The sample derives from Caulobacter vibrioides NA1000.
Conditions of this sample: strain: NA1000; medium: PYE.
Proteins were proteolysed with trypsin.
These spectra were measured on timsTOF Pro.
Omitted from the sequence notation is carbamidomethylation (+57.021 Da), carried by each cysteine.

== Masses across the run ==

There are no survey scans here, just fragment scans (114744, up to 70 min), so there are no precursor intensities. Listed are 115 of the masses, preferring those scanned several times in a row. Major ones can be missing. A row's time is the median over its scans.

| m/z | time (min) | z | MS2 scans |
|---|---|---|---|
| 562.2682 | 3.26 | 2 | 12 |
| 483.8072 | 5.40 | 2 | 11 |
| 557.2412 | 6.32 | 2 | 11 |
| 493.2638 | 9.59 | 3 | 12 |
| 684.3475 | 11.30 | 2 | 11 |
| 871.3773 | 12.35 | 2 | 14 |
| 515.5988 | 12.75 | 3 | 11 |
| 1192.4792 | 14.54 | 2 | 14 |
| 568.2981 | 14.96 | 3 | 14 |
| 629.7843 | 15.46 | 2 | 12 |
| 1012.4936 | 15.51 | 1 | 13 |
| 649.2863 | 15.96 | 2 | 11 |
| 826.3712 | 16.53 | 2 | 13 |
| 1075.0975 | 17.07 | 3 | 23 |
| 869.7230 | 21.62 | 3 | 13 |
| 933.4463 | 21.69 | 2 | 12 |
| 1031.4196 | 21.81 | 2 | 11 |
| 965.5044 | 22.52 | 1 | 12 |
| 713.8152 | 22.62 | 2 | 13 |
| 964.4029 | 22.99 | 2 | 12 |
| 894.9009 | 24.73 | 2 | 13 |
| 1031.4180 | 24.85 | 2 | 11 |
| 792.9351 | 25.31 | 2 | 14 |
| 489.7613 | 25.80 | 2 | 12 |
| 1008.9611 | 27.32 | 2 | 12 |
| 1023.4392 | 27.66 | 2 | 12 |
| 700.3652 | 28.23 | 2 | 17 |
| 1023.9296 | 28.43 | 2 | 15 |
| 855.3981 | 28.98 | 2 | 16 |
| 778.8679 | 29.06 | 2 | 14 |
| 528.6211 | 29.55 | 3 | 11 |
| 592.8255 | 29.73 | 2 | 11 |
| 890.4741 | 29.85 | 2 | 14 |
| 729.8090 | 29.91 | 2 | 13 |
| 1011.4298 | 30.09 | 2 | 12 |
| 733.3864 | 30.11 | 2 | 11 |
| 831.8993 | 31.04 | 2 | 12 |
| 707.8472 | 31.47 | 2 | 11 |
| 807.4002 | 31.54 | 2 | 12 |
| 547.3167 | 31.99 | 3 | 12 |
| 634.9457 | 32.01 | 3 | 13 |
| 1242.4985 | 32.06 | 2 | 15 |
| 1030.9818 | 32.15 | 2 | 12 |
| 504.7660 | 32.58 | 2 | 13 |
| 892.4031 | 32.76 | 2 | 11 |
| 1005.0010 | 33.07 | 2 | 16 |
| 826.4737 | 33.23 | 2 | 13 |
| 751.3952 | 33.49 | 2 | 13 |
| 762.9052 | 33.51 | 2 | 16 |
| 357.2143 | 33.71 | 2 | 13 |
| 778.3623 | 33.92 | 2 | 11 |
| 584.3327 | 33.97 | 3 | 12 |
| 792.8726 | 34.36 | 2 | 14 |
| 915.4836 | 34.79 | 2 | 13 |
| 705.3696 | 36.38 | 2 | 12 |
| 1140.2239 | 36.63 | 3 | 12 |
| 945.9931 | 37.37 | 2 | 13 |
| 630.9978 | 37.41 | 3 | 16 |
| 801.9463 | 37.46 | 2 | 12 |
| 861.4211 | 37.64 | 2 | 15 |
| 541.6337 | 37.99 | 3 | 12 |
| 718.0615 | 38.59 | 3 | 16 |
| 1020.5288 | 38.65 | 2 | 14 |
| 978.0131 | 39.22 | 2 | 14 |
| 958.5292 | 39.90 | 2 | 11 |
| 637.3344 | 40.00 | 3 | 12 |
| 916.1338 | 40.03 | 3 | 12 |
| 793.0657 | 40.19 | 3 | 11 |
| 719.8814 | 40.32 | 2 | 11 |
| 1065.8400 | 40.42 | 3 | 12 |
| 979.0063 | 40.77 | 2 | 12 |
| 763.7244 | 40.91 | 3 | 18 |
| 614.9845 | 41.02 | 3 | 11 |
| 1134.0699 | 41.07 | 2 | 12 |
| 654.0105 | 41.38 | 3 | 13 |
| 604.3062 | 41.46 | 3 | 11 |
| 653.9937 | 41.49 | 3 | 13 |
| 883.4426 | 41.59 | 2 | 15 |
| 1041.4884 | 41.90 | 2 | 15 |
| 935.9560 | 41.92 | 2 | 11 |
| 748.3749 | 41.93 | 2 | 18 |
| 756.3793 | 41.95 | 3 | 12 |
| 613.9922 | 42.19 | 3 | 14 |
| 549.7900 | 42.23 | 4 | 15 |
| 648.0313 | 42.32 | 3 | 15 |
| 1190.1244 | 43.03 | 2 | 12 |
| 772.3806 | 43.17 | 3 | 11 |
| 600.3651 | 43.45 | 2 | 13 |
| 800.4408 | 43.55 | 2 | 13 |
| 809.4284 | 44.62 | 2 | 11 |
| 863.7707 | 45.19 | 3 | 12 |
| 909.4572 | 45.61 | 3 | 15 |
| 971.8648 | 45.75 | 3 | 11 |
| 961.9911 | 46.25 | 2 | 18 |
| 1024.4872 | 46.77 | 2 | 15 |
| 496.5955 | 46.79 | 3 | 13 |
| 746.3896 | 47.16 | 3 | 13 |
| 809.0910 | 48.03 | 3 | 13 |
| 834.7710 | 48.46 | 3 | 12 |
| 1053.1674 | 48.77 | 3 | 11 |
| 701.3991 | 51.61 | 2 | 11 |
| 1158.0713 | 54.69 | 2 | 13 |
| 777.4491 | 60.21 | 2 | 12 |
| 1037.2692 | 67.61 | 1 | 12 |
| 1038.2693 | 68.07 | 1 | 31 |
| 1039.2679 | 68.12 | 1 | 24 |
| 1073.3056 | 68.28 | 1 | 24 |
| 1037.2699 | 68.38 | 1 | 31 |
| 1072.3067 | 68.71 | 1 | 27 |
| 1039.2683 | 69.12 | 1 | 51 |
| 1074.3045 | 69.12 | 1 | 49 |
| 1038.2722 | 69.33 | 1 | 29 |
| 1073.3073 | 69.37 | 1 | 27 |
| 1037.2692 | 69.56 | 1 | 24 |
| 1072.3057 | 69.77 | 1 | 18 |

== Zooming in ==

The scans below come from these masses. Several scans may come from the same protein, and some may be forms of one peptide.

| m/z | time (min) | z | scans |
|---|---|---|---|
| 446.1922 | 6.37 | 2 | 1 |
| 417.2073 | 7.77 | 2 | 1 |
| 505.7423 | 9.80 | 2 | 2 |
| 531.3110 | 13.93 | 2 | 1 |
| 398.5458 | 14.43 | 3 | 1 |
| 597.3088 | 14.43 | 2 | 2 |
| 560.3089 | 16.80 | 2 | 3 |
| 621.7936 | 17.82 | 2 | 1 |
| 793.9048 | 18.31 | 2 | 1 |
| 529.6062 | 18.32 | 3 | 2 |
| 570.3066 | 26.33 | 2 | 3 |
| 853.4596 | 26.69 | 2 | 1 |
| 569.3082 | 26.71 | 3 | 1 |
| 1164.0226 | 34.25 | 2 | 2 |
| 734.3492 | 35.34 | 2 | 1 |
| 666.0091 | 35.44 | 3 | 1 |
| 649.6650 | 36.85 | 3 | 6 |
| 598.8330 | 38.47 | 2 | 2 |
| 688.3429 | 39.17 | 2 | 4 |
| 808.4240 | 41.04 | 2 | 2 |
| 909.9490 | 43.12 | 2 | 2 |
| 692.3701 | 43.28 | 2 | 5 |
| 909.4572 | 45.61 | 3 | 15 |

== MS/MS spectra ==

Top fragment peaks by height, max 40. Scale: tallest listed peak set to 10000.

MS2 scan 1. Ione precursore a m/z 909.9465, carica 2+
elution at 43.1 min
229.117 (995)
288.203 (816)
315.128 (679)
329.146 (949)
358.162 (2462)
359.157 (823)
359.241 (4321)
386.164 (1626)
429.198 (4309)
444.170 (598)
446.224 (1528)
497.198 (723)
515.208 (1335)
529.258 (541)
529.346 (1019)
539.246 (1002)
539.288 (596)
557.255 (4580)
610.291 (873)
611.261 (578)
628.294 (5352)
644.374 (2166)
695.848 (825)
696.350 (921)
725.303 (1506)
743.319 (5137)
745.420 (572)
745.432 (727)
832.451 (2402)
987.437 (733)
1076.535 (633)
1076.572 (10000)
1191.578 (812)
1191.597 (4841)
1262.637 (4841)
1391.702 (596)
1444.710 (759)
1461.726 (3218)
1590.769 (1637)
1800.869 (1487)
Matched peaks: y2 +LR at 288.203 | y3 +A at 359.241 | y5 +AV at 529.346 | y6 +D at 644.374 | y7 +T at 745.420 | y8 +S at 832.451 | y10 +PF at 1076.572 | y11 +D at 1191.597 | y12 +A at 1262.637 | y13++ +Q at 695.848 | y14 +A at 1461.726 | y15 +E at 1590.769 | b2 +DL at 229.117 | b3 +E at 358.162 | b4 +A at 429.198 | b5 +Q at 557.255 | b6 +A at 628.294 | b7 +D at 743.319 | b9 +PF at 987.437 | y14-NH3 at 1444.710 | b5-H2O at 539.246 | b6-H2O at 610.291 | b6-NH3 at 611.261 | b7-H2O at 725.303 | a5 at 529.258 | internal QAD at 315.128 | internal EAQ at 329.146 | internal AQAD at 386.164 | y13++ 13C at 696.350
Best hit: DLEAQADPFSTDAVALR
Assignment confidence: confident

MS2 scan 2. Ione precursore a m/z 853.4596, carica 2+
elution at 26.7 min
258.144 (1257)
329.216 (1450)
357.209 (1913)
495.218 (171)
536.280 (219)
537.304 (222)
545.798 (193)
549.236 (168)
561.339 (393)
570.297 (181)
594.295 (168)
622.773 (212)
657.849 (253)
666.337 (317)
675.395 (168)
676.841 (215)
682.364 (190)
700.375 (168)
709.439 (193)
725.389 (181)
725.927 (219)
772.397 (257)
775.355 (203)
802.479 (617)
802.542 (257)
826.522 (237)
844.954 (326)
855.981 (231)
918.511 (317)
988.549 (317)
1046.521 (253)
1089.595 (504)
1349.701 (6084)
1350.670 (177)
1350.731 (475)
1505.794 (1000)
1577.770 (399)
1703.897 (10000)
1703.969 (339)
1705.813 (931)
Matched peaks: y5 at 561.339 | y7 +QI at 802.479 | y9 +AD at 988.549 | y10 +T at 1089.595 | y12 +PY at 1349.701 | y14 +GV at 1505.794 | b3 +TVG at 258.144 | b4 +V at 357.209 | y3-NH3 at 329.216 | b7-H2O at 700.375 | precursor-NH3++ at 844.954
Best hit: TVGVPYTADQITNAKK
Assignment confidence: probable

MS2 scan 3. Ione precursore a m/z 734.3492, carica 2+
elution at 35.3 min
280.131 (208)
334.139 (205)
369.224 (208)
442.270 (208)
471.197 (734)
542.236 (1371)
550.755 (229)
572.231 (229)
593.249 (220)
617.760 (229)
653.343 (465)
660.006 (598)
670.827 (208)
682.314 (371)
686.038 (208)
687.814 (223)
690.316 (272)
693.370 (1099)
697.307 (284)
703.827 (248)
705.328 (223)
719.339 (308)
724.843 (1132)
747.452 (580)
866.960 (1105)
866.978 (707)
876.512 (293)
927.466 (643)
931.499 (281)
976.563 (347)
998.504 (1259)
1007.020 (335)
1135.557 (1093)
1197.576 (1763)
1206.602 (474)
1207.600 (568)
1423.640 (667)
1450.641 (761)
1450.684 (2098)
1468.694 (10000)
Matched peaks: no ion series assigned
Best hit: no confident match
A peptide near this m/z would explain some peaks: DFAHASFAYGLNR/2 at m/z 734.85, with b3 at 334.139 | b4 at 471.197 | b5 at 542.236 | y6 at 693.370 | y8 at 927.466 | y9 at 998.504 | y10 at 1135.557 | y11 at 1206.602

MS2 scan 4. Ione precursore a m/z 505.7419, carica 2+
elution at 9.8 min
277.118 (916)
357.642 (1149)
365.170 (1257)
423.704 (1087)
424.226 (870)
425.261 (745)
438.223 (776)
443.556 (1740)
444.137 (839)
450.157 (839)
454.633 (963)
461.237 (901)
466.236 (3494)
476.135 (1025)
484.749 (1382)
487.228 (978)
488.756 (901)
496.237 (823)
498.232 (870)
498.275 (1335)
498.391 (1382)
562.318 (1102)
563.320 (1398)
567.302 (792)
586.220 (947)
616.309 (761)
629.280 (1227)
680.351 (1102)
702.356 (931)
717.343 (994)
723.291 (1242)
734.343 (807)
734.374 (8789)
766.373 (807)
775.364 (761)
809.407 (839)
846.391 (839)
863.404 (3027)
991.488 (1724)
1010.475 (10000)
Matched peaks: y3 +HLR at 425.261 | y4 +H at 562.318 | y6 +GD at 734.374 | y7 +E at 863.404 | b2 +FE at 277.118 | b5 +GDH at 586.220 | b6 +H at 723.291 | y6-NH3 at 717.343 | y7-NH3 at 846.391 | y7-NH3++ at 423.704 | precursor at 1010.475
Best hit: FEGDHHLR
Assignment confidence: confident

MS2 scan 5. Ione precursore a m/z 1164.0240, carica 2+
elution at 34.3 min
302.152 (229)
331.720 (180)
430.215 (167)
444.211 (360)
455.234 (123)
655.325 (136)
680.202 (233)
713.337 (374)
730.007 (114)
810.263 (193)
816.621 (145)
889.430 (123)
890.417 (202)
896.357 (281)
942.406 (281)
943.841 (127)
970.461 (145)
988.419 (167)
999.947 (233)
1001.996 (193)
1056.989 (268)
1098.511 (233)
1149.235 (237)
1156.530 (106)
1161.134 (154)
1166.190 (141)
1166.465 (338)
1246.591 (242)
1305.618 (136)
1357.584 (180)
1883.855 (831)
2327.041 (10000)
Matched peaks: y14 at 1357.584 | y19 at 1883.855 | y19++ at 942.406 | b4 at 444.211 | b9 at 970.461 | b10 +Q at 1098.511 | precursor at 2327.041
Best hit: SELNPESNVQFGEGGAGTFSDGK
Assignment confidence: possible

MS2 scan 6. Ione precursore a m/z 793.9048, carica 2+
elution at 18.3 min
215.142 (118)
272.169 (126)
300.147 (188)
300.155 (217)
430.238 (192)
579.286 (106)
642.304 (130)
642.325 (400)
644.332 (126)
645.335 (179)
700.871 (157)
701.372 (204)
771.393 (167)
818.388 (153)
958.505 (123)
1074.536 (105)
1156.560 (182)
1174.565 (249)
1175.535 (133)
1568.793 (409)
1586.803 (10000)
Matched peaks: y2 +PR at 272.169 | y4 +GT at 430.238 | y6 +PD at 642.325 | y9 +TSK at 958.505 | y11 +TD at 1174.565 | y12++ +I at 644.332 | y13++ +I at 700.871 | b3 +GEI at 300.155 | b11++ at 579.286 | y11-H2O at 1156.560 | precursor at 1586.803 | y13++ 13C at 701.372
Best hit: GEIITDTSKPDGTPR
Assignment confidence: probable

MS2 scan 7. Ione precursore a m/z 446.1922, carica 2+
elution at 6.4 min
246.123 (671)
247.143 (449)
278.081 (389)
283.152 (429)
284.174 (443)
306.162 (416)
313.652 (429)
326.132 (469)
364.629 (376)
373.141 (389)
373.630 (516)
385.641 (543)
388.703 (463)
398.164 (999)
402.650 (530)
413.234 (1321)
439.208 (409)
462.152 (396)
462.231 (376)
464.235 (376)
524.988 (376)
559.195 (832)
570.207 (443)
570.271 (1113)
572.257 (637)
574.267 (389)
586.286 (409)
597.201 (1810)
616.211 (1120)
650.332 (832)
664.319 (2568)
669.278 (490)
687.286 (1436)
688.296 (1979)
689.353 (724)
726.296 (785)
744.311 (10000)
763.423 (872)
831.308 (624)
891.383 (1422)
Matched peaks: y2 +HK at 284.174 | y5 +CAG at 572.257 | y6 +D at 687.286 | y7 +G at 744.311 | b7++ at 373.141 | y6-H2O at 669.278 | y7-H2O at 726.296 | b4-H2O at 462.152 | precursor at 891.383
Best hit: FGDCAGHK
Assignment confidence: confident

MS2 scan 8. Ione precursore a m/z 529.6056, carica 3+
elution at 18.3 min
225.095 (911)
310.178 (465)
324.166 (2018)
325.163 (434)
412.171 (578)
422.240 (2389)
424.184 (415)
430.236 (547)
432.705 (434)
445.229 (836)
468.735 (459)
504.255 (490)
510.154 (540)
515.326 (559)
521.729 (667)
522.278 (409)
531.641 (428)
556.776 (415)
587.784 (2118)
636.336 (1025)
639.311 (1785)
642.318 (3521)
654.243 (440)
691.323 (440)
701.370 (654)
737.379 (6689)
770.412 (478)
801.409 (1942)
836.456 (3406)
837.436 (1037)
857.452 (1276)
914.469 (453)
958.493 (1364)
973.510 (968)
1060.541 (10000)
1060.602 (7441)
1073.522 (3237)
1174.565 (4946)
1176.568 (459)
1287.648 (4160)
Same neutral mass as scan 6, in a different charge state and at about the same time. Shared peaks include scan 6's y4, y6, y9 and y11.
Matched peaks: y4 at 430.236 | y6 +PD at 642.318 | y7 +K at 770.412 | y8 +S at 857.452 | y9 +T at 958.493 | y10 +D at 1073.522 | y11 +T at 1174.565 | y11++ at 587.784 | y12 +I at 1287.648
Best hit: GEIITDTSKPDGTPR
Assignment confidence: confident

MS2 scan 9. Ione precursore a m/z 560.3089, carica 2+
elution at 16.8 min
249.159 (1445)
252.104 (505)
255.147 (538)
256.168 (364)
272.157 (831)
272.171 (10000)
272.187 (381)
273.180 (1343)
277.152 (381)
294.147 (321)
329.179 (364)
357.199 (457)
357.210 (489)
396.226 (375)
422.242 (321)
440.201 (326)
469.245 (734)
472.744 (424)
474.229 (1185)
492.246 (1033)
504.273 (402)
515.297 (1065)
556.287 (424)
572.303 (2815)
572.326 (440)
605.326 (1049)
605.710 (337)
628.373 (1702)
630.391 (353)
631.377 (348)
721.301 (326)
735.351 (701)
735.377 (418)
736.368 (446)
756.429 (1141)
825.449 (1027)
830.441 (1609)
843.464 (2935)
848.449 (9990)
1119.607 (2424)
Matched peaks: y2 +PR at 272.171 | y4 +KD at 515.297 | y5 +I at 628.373 | y6 +Q at 756.429 | y7 +S at 843.464 | y7++ at 422.242 | b2 +LY at 277.152 | b4 +SQ at 492.246 | b5 +I at 605.326 | b7 +KD at 848.449 | y2-NH3 at 255.147 | y7-H2O at 825.449 | b4-H2O at 474.229 | b7-H2O at 830.441 | a2 at 249.159 | precursor at 1119.607 | internal SQI at 329.179 | internal IKD at 357.210
Best hit: LYSQIKDPR
Assignment confidence: confident

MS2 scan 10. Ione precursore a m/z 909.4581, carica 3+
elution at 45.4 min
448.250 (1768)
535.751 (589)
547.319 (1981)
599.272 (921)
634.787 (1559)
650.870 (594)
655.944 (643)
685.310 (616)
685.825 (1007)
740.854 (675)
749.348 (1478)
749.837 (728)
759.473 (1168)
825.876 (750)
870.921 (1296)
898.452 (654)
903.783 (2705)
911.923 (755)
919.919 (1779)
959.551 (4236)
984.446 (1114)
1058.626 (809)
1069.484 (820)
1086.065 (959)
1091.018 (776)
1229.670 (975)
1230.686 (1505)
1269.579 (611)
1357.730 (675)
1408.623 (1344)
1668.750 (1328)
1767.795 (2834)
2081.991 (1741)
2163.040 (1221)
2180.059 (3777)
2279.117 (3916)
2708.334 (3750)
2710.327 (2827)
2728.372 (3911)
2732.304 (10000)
Matched peaks: no ion series assigned
Best hit: no confident match

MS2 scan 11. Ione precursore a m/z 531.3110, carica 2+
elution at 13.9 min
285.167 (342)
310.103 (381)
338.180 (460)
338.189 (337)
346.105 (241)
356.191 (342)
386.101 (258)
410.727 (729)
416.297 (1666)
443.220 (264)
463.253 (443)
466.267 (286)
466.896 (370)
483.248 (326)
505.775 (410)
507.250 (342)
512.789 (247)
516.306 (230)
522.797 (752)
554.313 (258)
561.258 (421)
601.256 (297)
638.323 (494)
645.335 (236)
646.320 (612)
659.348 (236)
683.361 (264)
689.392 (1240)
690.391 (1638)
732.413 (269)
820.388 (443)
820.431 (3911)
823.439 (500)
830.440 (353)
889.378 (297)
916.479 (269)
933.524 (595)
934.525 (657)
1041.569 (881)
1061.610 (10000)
Matched peaks: y3 +KLR at 416.297 | y6 +SAD at 689.392 | y7 +M at 820.431 | y7++ at 410.727 | y8 +L at 933.524 | b6 at 646.320 | y8-NH3 at 916.479 | precursor-NH3++ at 522.797 | precursor at 1061.610 | y8 13C at 934.525
Best hit: KLMSADKLR
Assignment confidence: confident

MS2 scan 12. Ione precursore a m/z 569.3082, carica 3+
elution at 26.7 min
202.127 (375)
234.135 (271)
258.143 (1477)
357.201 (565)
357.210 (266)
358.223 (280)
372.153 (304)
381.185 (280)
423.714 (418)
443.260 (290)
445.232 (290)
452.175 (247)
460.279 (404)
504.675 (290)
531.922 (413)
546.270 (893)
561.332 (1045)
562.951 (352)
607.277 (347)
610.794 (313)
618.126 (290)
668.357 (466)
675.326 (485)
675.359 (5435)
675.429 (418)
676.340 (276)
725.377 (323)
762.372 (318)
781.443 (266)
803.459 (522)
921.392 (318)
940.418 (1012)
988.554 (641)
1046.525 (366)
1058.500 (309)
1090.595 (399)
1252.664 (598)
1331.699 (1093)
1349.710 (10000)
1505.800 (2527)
Same neutral mass as scan 2, in a different charge state and at about the same time. Recurring here: that scan's b3, b4, y5, y9, y12 and y14.
Matched peaks: y4 at 460.279 | y5 +T at 561.332 | y9 at 988.554 | y11 +YT at 1252.664 | y12 +P at 1349.710 | y12++ at 675.359 | y14 +GV at 1505.800 | b3 +TVG at 258.143 | b4 +V at 357.210 | y4-NH3 at 443.260 | y12-H2O at 1331.699
Best hit: TVGVPYTADQITNAKK
Assignment confidence: probable

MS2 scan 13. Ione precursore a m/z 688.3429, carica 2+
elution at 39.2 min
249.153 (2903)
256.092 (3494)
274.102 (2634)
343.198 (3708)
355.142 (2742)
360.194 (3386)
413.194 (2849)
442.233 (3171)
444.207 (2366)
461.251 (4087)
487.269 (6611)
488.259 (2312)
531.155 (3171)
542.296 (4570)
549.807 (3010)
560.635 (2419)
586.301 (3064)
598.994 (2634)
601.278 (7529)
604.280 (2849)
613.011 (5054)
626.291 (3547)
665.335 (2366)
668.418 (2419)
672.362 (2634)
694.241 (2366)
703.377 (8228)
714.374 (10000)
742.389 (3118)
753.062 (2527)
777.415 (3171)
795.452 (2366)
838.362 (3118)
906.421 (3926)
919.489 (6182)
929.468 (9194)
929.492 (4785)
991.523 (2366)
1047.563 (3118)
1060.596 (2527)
Matched peaks: no ion series assigned
Best hit: no reliable match

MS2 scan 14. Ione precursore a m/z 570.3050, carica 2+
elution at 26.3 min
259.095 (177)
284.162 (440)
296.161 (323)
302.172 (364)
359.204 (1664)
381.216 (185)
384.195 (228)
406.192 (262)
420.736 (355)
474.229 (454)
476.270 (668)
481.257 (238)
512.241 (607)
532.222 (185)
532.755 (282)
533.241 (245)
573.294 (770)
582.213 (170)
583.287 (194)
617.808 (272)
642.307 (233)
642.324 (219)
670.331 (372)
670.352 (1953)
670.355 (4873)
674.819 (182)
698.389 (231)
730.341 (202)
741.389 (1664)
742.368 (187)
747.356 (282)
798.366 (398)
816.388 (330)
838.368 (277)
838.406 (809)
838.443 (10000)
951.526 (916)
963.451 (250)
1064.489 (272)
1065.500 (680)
Matched peaks: y3 +PSR at 359.204 | y4 +D at 474.229 | y5 +V at 573.294 | y6 +P at 670.352 | y7 +A at 741.389 | y8 +P at 838.443 | y9 +L at 951.526 | y9++ at 476.270 | b3 +TSL at 302.172 | b3-H2O at 284.162 | b4-H2O at 381.216
Best hit: TSLPAPVDPSR
Assignment confidence: confident

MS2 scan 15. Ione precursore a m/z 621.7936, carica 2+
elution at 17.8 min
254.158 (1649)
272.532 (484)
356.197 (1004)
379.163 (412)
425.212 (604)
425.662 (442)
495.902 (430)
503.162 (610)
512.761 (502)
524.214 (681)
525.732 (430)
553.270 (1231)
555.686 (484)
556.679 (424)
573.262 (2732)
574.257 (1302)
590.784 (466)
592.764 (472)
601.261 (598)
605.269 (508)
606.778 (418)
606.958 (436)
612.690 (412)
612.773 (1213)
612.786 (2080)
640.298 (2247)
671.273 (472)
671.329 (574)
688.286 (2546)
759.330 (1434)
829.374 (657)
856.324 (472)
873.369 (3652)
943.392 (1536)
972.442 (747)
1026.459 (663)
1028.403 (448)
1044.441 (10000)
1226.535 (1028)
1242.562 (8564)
Matched peaks: y3 +YSR at 425.212 | y4 +Q at 553.270 | y5 +S at 640.298 | y8 +N(deam)GM at 943.392 | y9 +T at 1044.441 | precursor-H2O++ at 612.786
Best hit: VVTN(deam)GMSQYSR
Assignment confidence: probable

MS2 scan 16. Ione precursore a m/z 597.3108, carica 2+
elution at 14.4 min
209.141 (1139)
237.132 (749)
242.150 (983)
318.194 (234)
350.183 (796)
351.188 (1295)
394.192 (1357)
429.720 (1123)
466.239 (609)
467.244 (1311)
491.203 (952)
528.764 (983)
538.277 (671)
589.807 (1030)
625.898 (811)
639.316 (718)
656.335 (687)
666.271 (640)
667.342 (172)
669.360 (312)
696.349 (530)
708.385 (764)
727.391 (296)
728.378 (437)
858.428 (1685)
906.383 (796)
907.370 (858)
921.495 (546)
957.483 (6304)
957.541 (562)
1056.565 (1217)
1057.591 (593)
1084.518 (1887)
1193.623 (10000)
Matched peaks: y6 at 656.335 | y7 +A at 727.391 | y8 +M at 858.428 | y8++ at 429.720 | y9 +V at 957.483 | y10 +V at 1056.565 | b2 +HV at 237.132 | b4 +VM at 467.244 | b5 +A at 538.277 | b7 +LG at 708.385 | y6-NH3 at 639.316 | b3-H2O at 318.194 | a2 at 209.141 | precursor at 1193.623 | internal ALG at 242.150
Best hit: HVVMALGHSSR
Assignment confidence: confident

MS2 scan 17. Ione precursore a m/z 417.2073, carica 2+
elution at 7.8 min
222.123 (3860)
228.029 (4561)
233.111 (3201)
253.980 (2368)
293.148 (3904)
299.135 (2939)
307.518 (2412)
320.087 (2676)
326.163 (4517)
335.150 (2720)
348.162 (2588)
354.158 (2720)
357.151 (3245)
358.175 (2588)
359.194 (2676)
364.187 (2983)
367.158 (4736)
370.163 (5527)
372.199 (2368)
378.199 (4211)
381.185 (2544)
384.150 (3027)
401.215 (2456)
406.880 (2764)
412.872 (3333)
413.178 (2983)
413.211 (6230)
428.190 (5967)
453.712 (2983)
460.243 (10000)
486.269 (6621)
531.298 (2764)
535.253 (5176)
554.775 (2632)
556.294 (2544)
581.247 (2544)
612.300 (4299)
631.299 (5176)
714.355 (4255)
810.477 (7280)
Matched peaks: no ion series assigned
Best hit: no peptide assigned

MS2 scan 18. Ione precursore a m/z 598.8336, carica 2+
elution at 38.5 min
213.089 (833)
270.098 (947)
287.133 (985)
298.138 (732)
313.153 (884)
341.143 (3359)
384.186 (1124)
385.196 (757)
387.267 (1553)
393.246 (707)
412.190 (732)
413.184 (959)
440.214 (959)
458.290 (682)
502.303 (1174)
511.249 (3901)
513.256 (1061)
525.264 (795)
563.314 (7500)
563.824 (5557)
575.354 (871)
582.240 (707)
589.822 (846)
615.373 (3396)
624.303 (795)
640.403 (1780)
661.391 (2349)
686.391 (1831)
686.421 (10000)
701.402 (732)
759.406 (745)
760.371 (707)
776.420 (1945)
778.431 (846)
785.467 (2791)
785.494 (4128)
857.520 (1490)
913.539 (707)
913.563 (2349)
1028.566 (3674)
Matched peaks: y3 +LVR at 387.267 | y4 +D at 502.303 | y5 +L at 615.373 | y6 +A at 686.421 | y7 +V at 785.494 | y7++ at 393.246 | y9 +GA at 913.539 | y10 +D at 1028.566 | y11++ +P at 563.314 | b4 at 341.143 | b5 +A at 412.190 | b6 +V at 511.249 | a5 at 384.186 | precursor-H2O++ at 589.822 | internal PDGAV at 440.214
Best hit: APDGAVALDLVR
Assignment confidence: confident

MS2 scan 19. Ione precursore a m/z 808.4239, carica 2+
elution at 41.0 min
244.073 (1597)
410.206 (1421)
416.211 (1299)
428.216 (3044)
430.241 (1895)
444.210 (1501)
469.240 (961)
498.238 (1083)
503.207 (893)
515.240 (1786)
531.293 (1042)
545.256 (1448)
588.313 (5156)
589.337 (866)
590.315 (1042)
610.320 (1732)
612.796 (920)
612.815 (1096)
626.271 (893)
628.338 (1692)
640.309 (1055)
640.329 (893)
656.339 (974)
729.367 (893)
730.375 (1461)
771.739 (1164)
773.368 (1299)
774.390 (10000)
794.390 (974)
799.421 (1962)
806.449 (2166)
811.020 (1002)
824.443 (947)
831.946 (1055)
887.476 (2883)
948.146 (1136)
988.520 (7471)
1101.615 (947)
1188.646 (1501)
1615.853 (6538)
Matched peaks: y4 at 430.241 | y5 +T at 531.293 | y6 +G at 588.313 | y7 +W at 774.390 | y8 +I at 887.476 | y9 +T at 988.520 | y10 +I at 1101.615 | y11 +S at 1188.646 | b5 at 428.216 | b6 +S at 515.240 | b7 +I at 628.338 | b8 +T at 729.367 | b5-H2O at 410.206 | b7-H2O at 610.320 | b9-H2O at 824.443 | precursor-H2O++ at 799.421 | precursor at 1615.853
Best hit: LAGADSITIWGTGTPR
Assignment confidence: confident

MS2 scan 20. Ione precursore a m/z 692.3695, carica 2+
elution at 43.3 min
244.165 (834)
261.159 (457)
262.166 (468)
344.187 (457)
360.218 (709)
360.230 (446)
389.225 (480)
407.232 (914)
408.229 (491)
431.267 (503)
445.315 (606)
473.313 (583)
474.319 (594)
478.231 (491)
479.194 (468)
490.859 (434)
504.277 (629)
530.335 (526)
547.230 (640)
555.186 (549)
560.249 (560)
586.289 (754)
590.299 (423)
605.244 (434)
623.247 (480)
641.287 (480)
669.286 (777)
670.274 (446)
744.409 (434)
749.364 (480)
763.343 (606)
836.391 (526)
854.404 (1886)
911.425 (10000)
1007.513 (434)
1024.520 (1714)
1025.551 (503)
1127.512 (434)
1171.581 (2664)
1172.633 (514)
Matched peaks: y2 +PK at 244.165 | y3 +Y at 407.232 | y7 at 854.404 | y8 +G at 911.425 | y9 +L at 1024.520 | y10 +F at 1171.581 | y10++ at 586.289 | b3 +VLF at 360.230 | b4 +L at 473.313 | b5 +G at 530.335 | y6-H2O at 749.364 | y7-H2O at 836.391 | a4 at 445.315 | internal LF at 261.159 | internal LFLG at 431.267
Best hit: VLFLGSSCIYPK
Assignment confidence: confident

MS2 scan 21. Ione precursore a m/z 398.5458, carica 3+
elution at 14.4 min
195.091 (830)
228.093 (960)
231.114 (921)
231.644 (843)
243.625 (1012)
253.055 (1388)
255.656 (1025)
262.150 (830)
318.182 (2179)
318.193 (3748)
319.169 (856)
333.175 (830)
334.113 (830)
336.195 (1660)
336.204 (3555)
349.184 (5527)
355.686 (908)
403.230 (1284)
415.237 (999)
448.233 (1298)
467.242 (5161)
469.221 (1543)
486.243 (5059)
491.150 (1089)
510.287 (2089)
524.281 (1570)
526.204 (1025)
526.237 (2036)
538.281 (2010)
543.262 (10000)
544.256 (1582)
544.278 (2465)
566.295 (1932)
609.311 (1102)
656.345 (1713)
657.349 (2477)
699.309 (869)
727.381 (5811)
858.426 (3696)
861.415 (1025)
Same neutral mass as scan 16, at another charge and at about the same time. The peaks in common include that scan's b4, b5, y6, y7 and y8.
Matched peaks: y2 +SR at 262.150 | y3 +S at 349.184 | y4 +H at 486.243 | y4++ at 243.625 | y5 +G at 543.262 | y6 +L at 656.345 | y7 +A at 727.381 | y8 +M at 858.426 | b3 +HVV at 336.204 | b4 +M at 467.242 | b5 +A at 538.281 | y4-NH3 at 469.221 | y5-NH3 at 526.237 | y7-NH3++ at 355.686 | b3-H2O at 318.193 | a5 at 510.287 | internal VM at 231.114 | internal VMAL at 415.237
Best hit: HVVMALGHSSR
Assignment confidence: confident

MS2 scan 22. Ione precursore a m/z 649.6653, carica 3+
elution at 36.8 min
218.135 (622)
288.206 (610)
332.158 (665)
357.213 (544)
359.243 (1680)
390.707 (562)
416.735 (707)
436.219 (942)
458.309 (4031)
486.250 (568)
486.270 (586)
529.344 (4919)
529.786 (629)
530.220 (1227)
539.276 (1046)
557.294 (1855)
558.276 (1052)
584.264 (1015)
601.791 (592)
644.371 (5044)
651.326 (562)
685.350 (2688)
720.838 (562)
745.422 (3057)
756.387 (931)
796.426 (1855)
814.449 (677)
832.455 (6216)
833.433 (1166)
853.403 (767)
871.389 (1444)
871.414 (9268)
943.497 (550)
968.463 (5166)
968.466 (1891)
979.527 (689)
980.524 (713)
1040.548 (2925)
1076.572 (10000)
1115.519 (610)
Compared with scan 1, the neutral mass is about 128.10 Da heavier. Shared peaks include scan 1's y2, y3, y5, y6, y7, y8 and y10. Moved by the same mass: that scan's b2 to 357.213 (b3 here), b3 to 486.250 (b4 here), b4 to 557.294 (b5 here), b5 to 685.350 (b6 here), b6 to 756.387 (b7 here).
Matched peaks: y2 +LR at 288.206 | y3 +A at 359.243 | y4 +V at 458.309 | y5 +A at 529.344 | y6 +D at 644.371 | y7 +T at 745.422 | y8 +S at 832.455 | y8++ at 416.735 | y9 +F at 979.527 | y10 +P at 1076.572 | b3 +KDL at 357.213 | b4 +E at 486.250 | b5 +A at 557.294 | b6 +Q at 685.350 | b7 +A at 756.387 | b8 +D at 871.414 | b8++ at 436.219 | b9 +P at 968.466 | b10 +F at 1115.519 | b10++ at 558.276 | b11++ +S at 601.791 | y8-H2O at 814.449 | y10-H2O++ at 529.786 | b5-H2O at 539.276 | b8-H2O at 853.403 | internal PFS at 332.158 | y9 13C at 980.524
Best hit: KDLEAQADPFSTDAVALR
Assignment confidence: confident

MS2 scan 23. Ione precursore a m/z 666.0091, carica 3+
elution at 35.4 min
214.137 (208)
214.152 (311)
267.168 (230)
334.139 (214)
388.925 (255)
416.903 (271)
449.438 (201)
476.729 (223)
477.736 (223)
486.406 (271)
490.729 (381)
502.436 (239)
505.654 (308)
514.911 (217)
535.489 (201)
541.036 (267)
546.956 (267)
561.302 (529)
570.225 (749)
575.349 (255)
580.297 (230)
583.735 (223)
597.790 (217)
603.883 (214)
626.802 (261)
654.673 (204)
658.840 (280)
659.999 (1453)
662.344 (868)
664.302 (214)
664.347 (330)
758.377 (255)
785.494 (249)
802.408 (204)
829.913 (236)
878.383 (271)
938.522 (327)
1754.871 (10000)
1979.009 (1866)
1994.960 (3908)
Matched peaks: y5 at 561.302 | y6 +T at 662.344 | y16 at 1754.871 | b12-H2O++ at 658.840 | a2 at 214.152 | precursor-H2O+++ at 659.999
Best hit: QIPGYDHPDVVLTGVETR
Assignment confidence: possible

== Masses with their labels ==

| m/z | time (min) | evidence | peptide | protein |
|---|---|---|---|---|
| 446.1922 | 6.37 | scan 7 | FGDCAGHK | FAD-dependent dehydrogenase (A0A0H3C7H0) |
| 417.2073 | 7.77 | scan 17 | unknown | - |
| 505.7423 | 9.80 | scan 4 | FEGDHHLR | FAD-dependent dehydrogenase (A0A0H3C7H0) |
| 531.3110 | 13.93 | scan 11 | KLMSADKLR | fcl |
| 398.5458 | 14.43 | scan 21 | HVVMALGHSSR | FAD-dependent dehydrogenase (A0A0H3C7H0) |
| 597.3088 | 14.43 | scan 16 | HVVMALGHSSR | FAD-dependent dehydrogenase (A0A0H3C7H0) |
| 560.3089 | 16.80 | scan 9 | LYSQIKDPR | FAD-dependent dehydrogenase (A0A0H3C7H0) |
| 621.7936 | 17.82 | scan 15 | VVTN(deam)GMSQYSR | FAD-dependent dehydrogenase (A0A0H3C7H0) |
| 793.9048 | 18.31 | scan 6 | GEIITDTSKPDGTPR | fcl |
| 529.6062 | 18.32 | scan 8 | GEIITDTSKPDGTPR | fcl |
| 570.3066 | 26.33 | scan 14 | TSLPAPVDPSR | Peptidase inhibitor, I78 family (A0A0H3CA92) |
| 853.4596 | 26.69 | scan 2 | TVGVPYTADQITNAKK | ccoO |
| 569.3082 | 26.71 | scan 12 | TVGVPYTADQITNAKK | ccoO |
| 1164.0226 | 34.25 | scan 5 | SELNPESNVQFGEGGAGTFSDGK (uncertain) | FAD-dependent dehydrogenase (A0A0H3C7H0), if the peptide is right |
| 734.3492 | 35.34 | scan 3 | unknown | - |
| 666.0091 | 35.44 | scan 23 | QIPGYDHPDVVLTGVETR (uncertain) | FAD-dependent dehydrogenase (A0A0H3C7H0), if the peptide is right |
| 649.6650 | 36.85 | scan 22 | KDLEAQADPFSTDAVALR | ccoO |
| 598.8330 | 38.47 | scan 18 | APDGAVALDLVR | Two-component response regulator (A0A0H3C6S3) |
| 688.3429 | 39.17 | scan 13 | unknown | - |
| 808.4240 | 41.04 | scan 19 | LAGADSITIWGTGTPR | fcl |
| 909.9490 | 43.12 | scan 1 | DLEAQADPFSTDAVALR | ccoO |
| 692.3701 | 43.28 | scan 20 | VLFLGSSCIYPK | fcl |
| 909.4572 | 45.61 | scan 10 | unknown | - |

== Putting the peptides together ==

- Scans 1, 2, 12 and 22: 3 peptides of Cytochrome cbb3 oxidase, cytochrome c subunit ccoO (ccoO, A0A0H3C6N3). These scans cover residues 165-197 of its 247 residues.
- Scans 4, 7, 9, 15, 16 and 21: 5 peptides of FAD-dependent dehydrogenase (CCNA_01490, A0A0H3C7H0). These scans cover residues 71-78, 169-177, 263-273, 309-316 and 356-366 of its 546 residues. Scans 5 and 23 may belong here too.
- Scans 6, 8, 11, 19 and 20: 4 peptides of GDP-L-fucose synthase (fcl, A0A0H3C5H3). These scans cover residues 117-128, 208-223 and 274-297 of its 322 residues.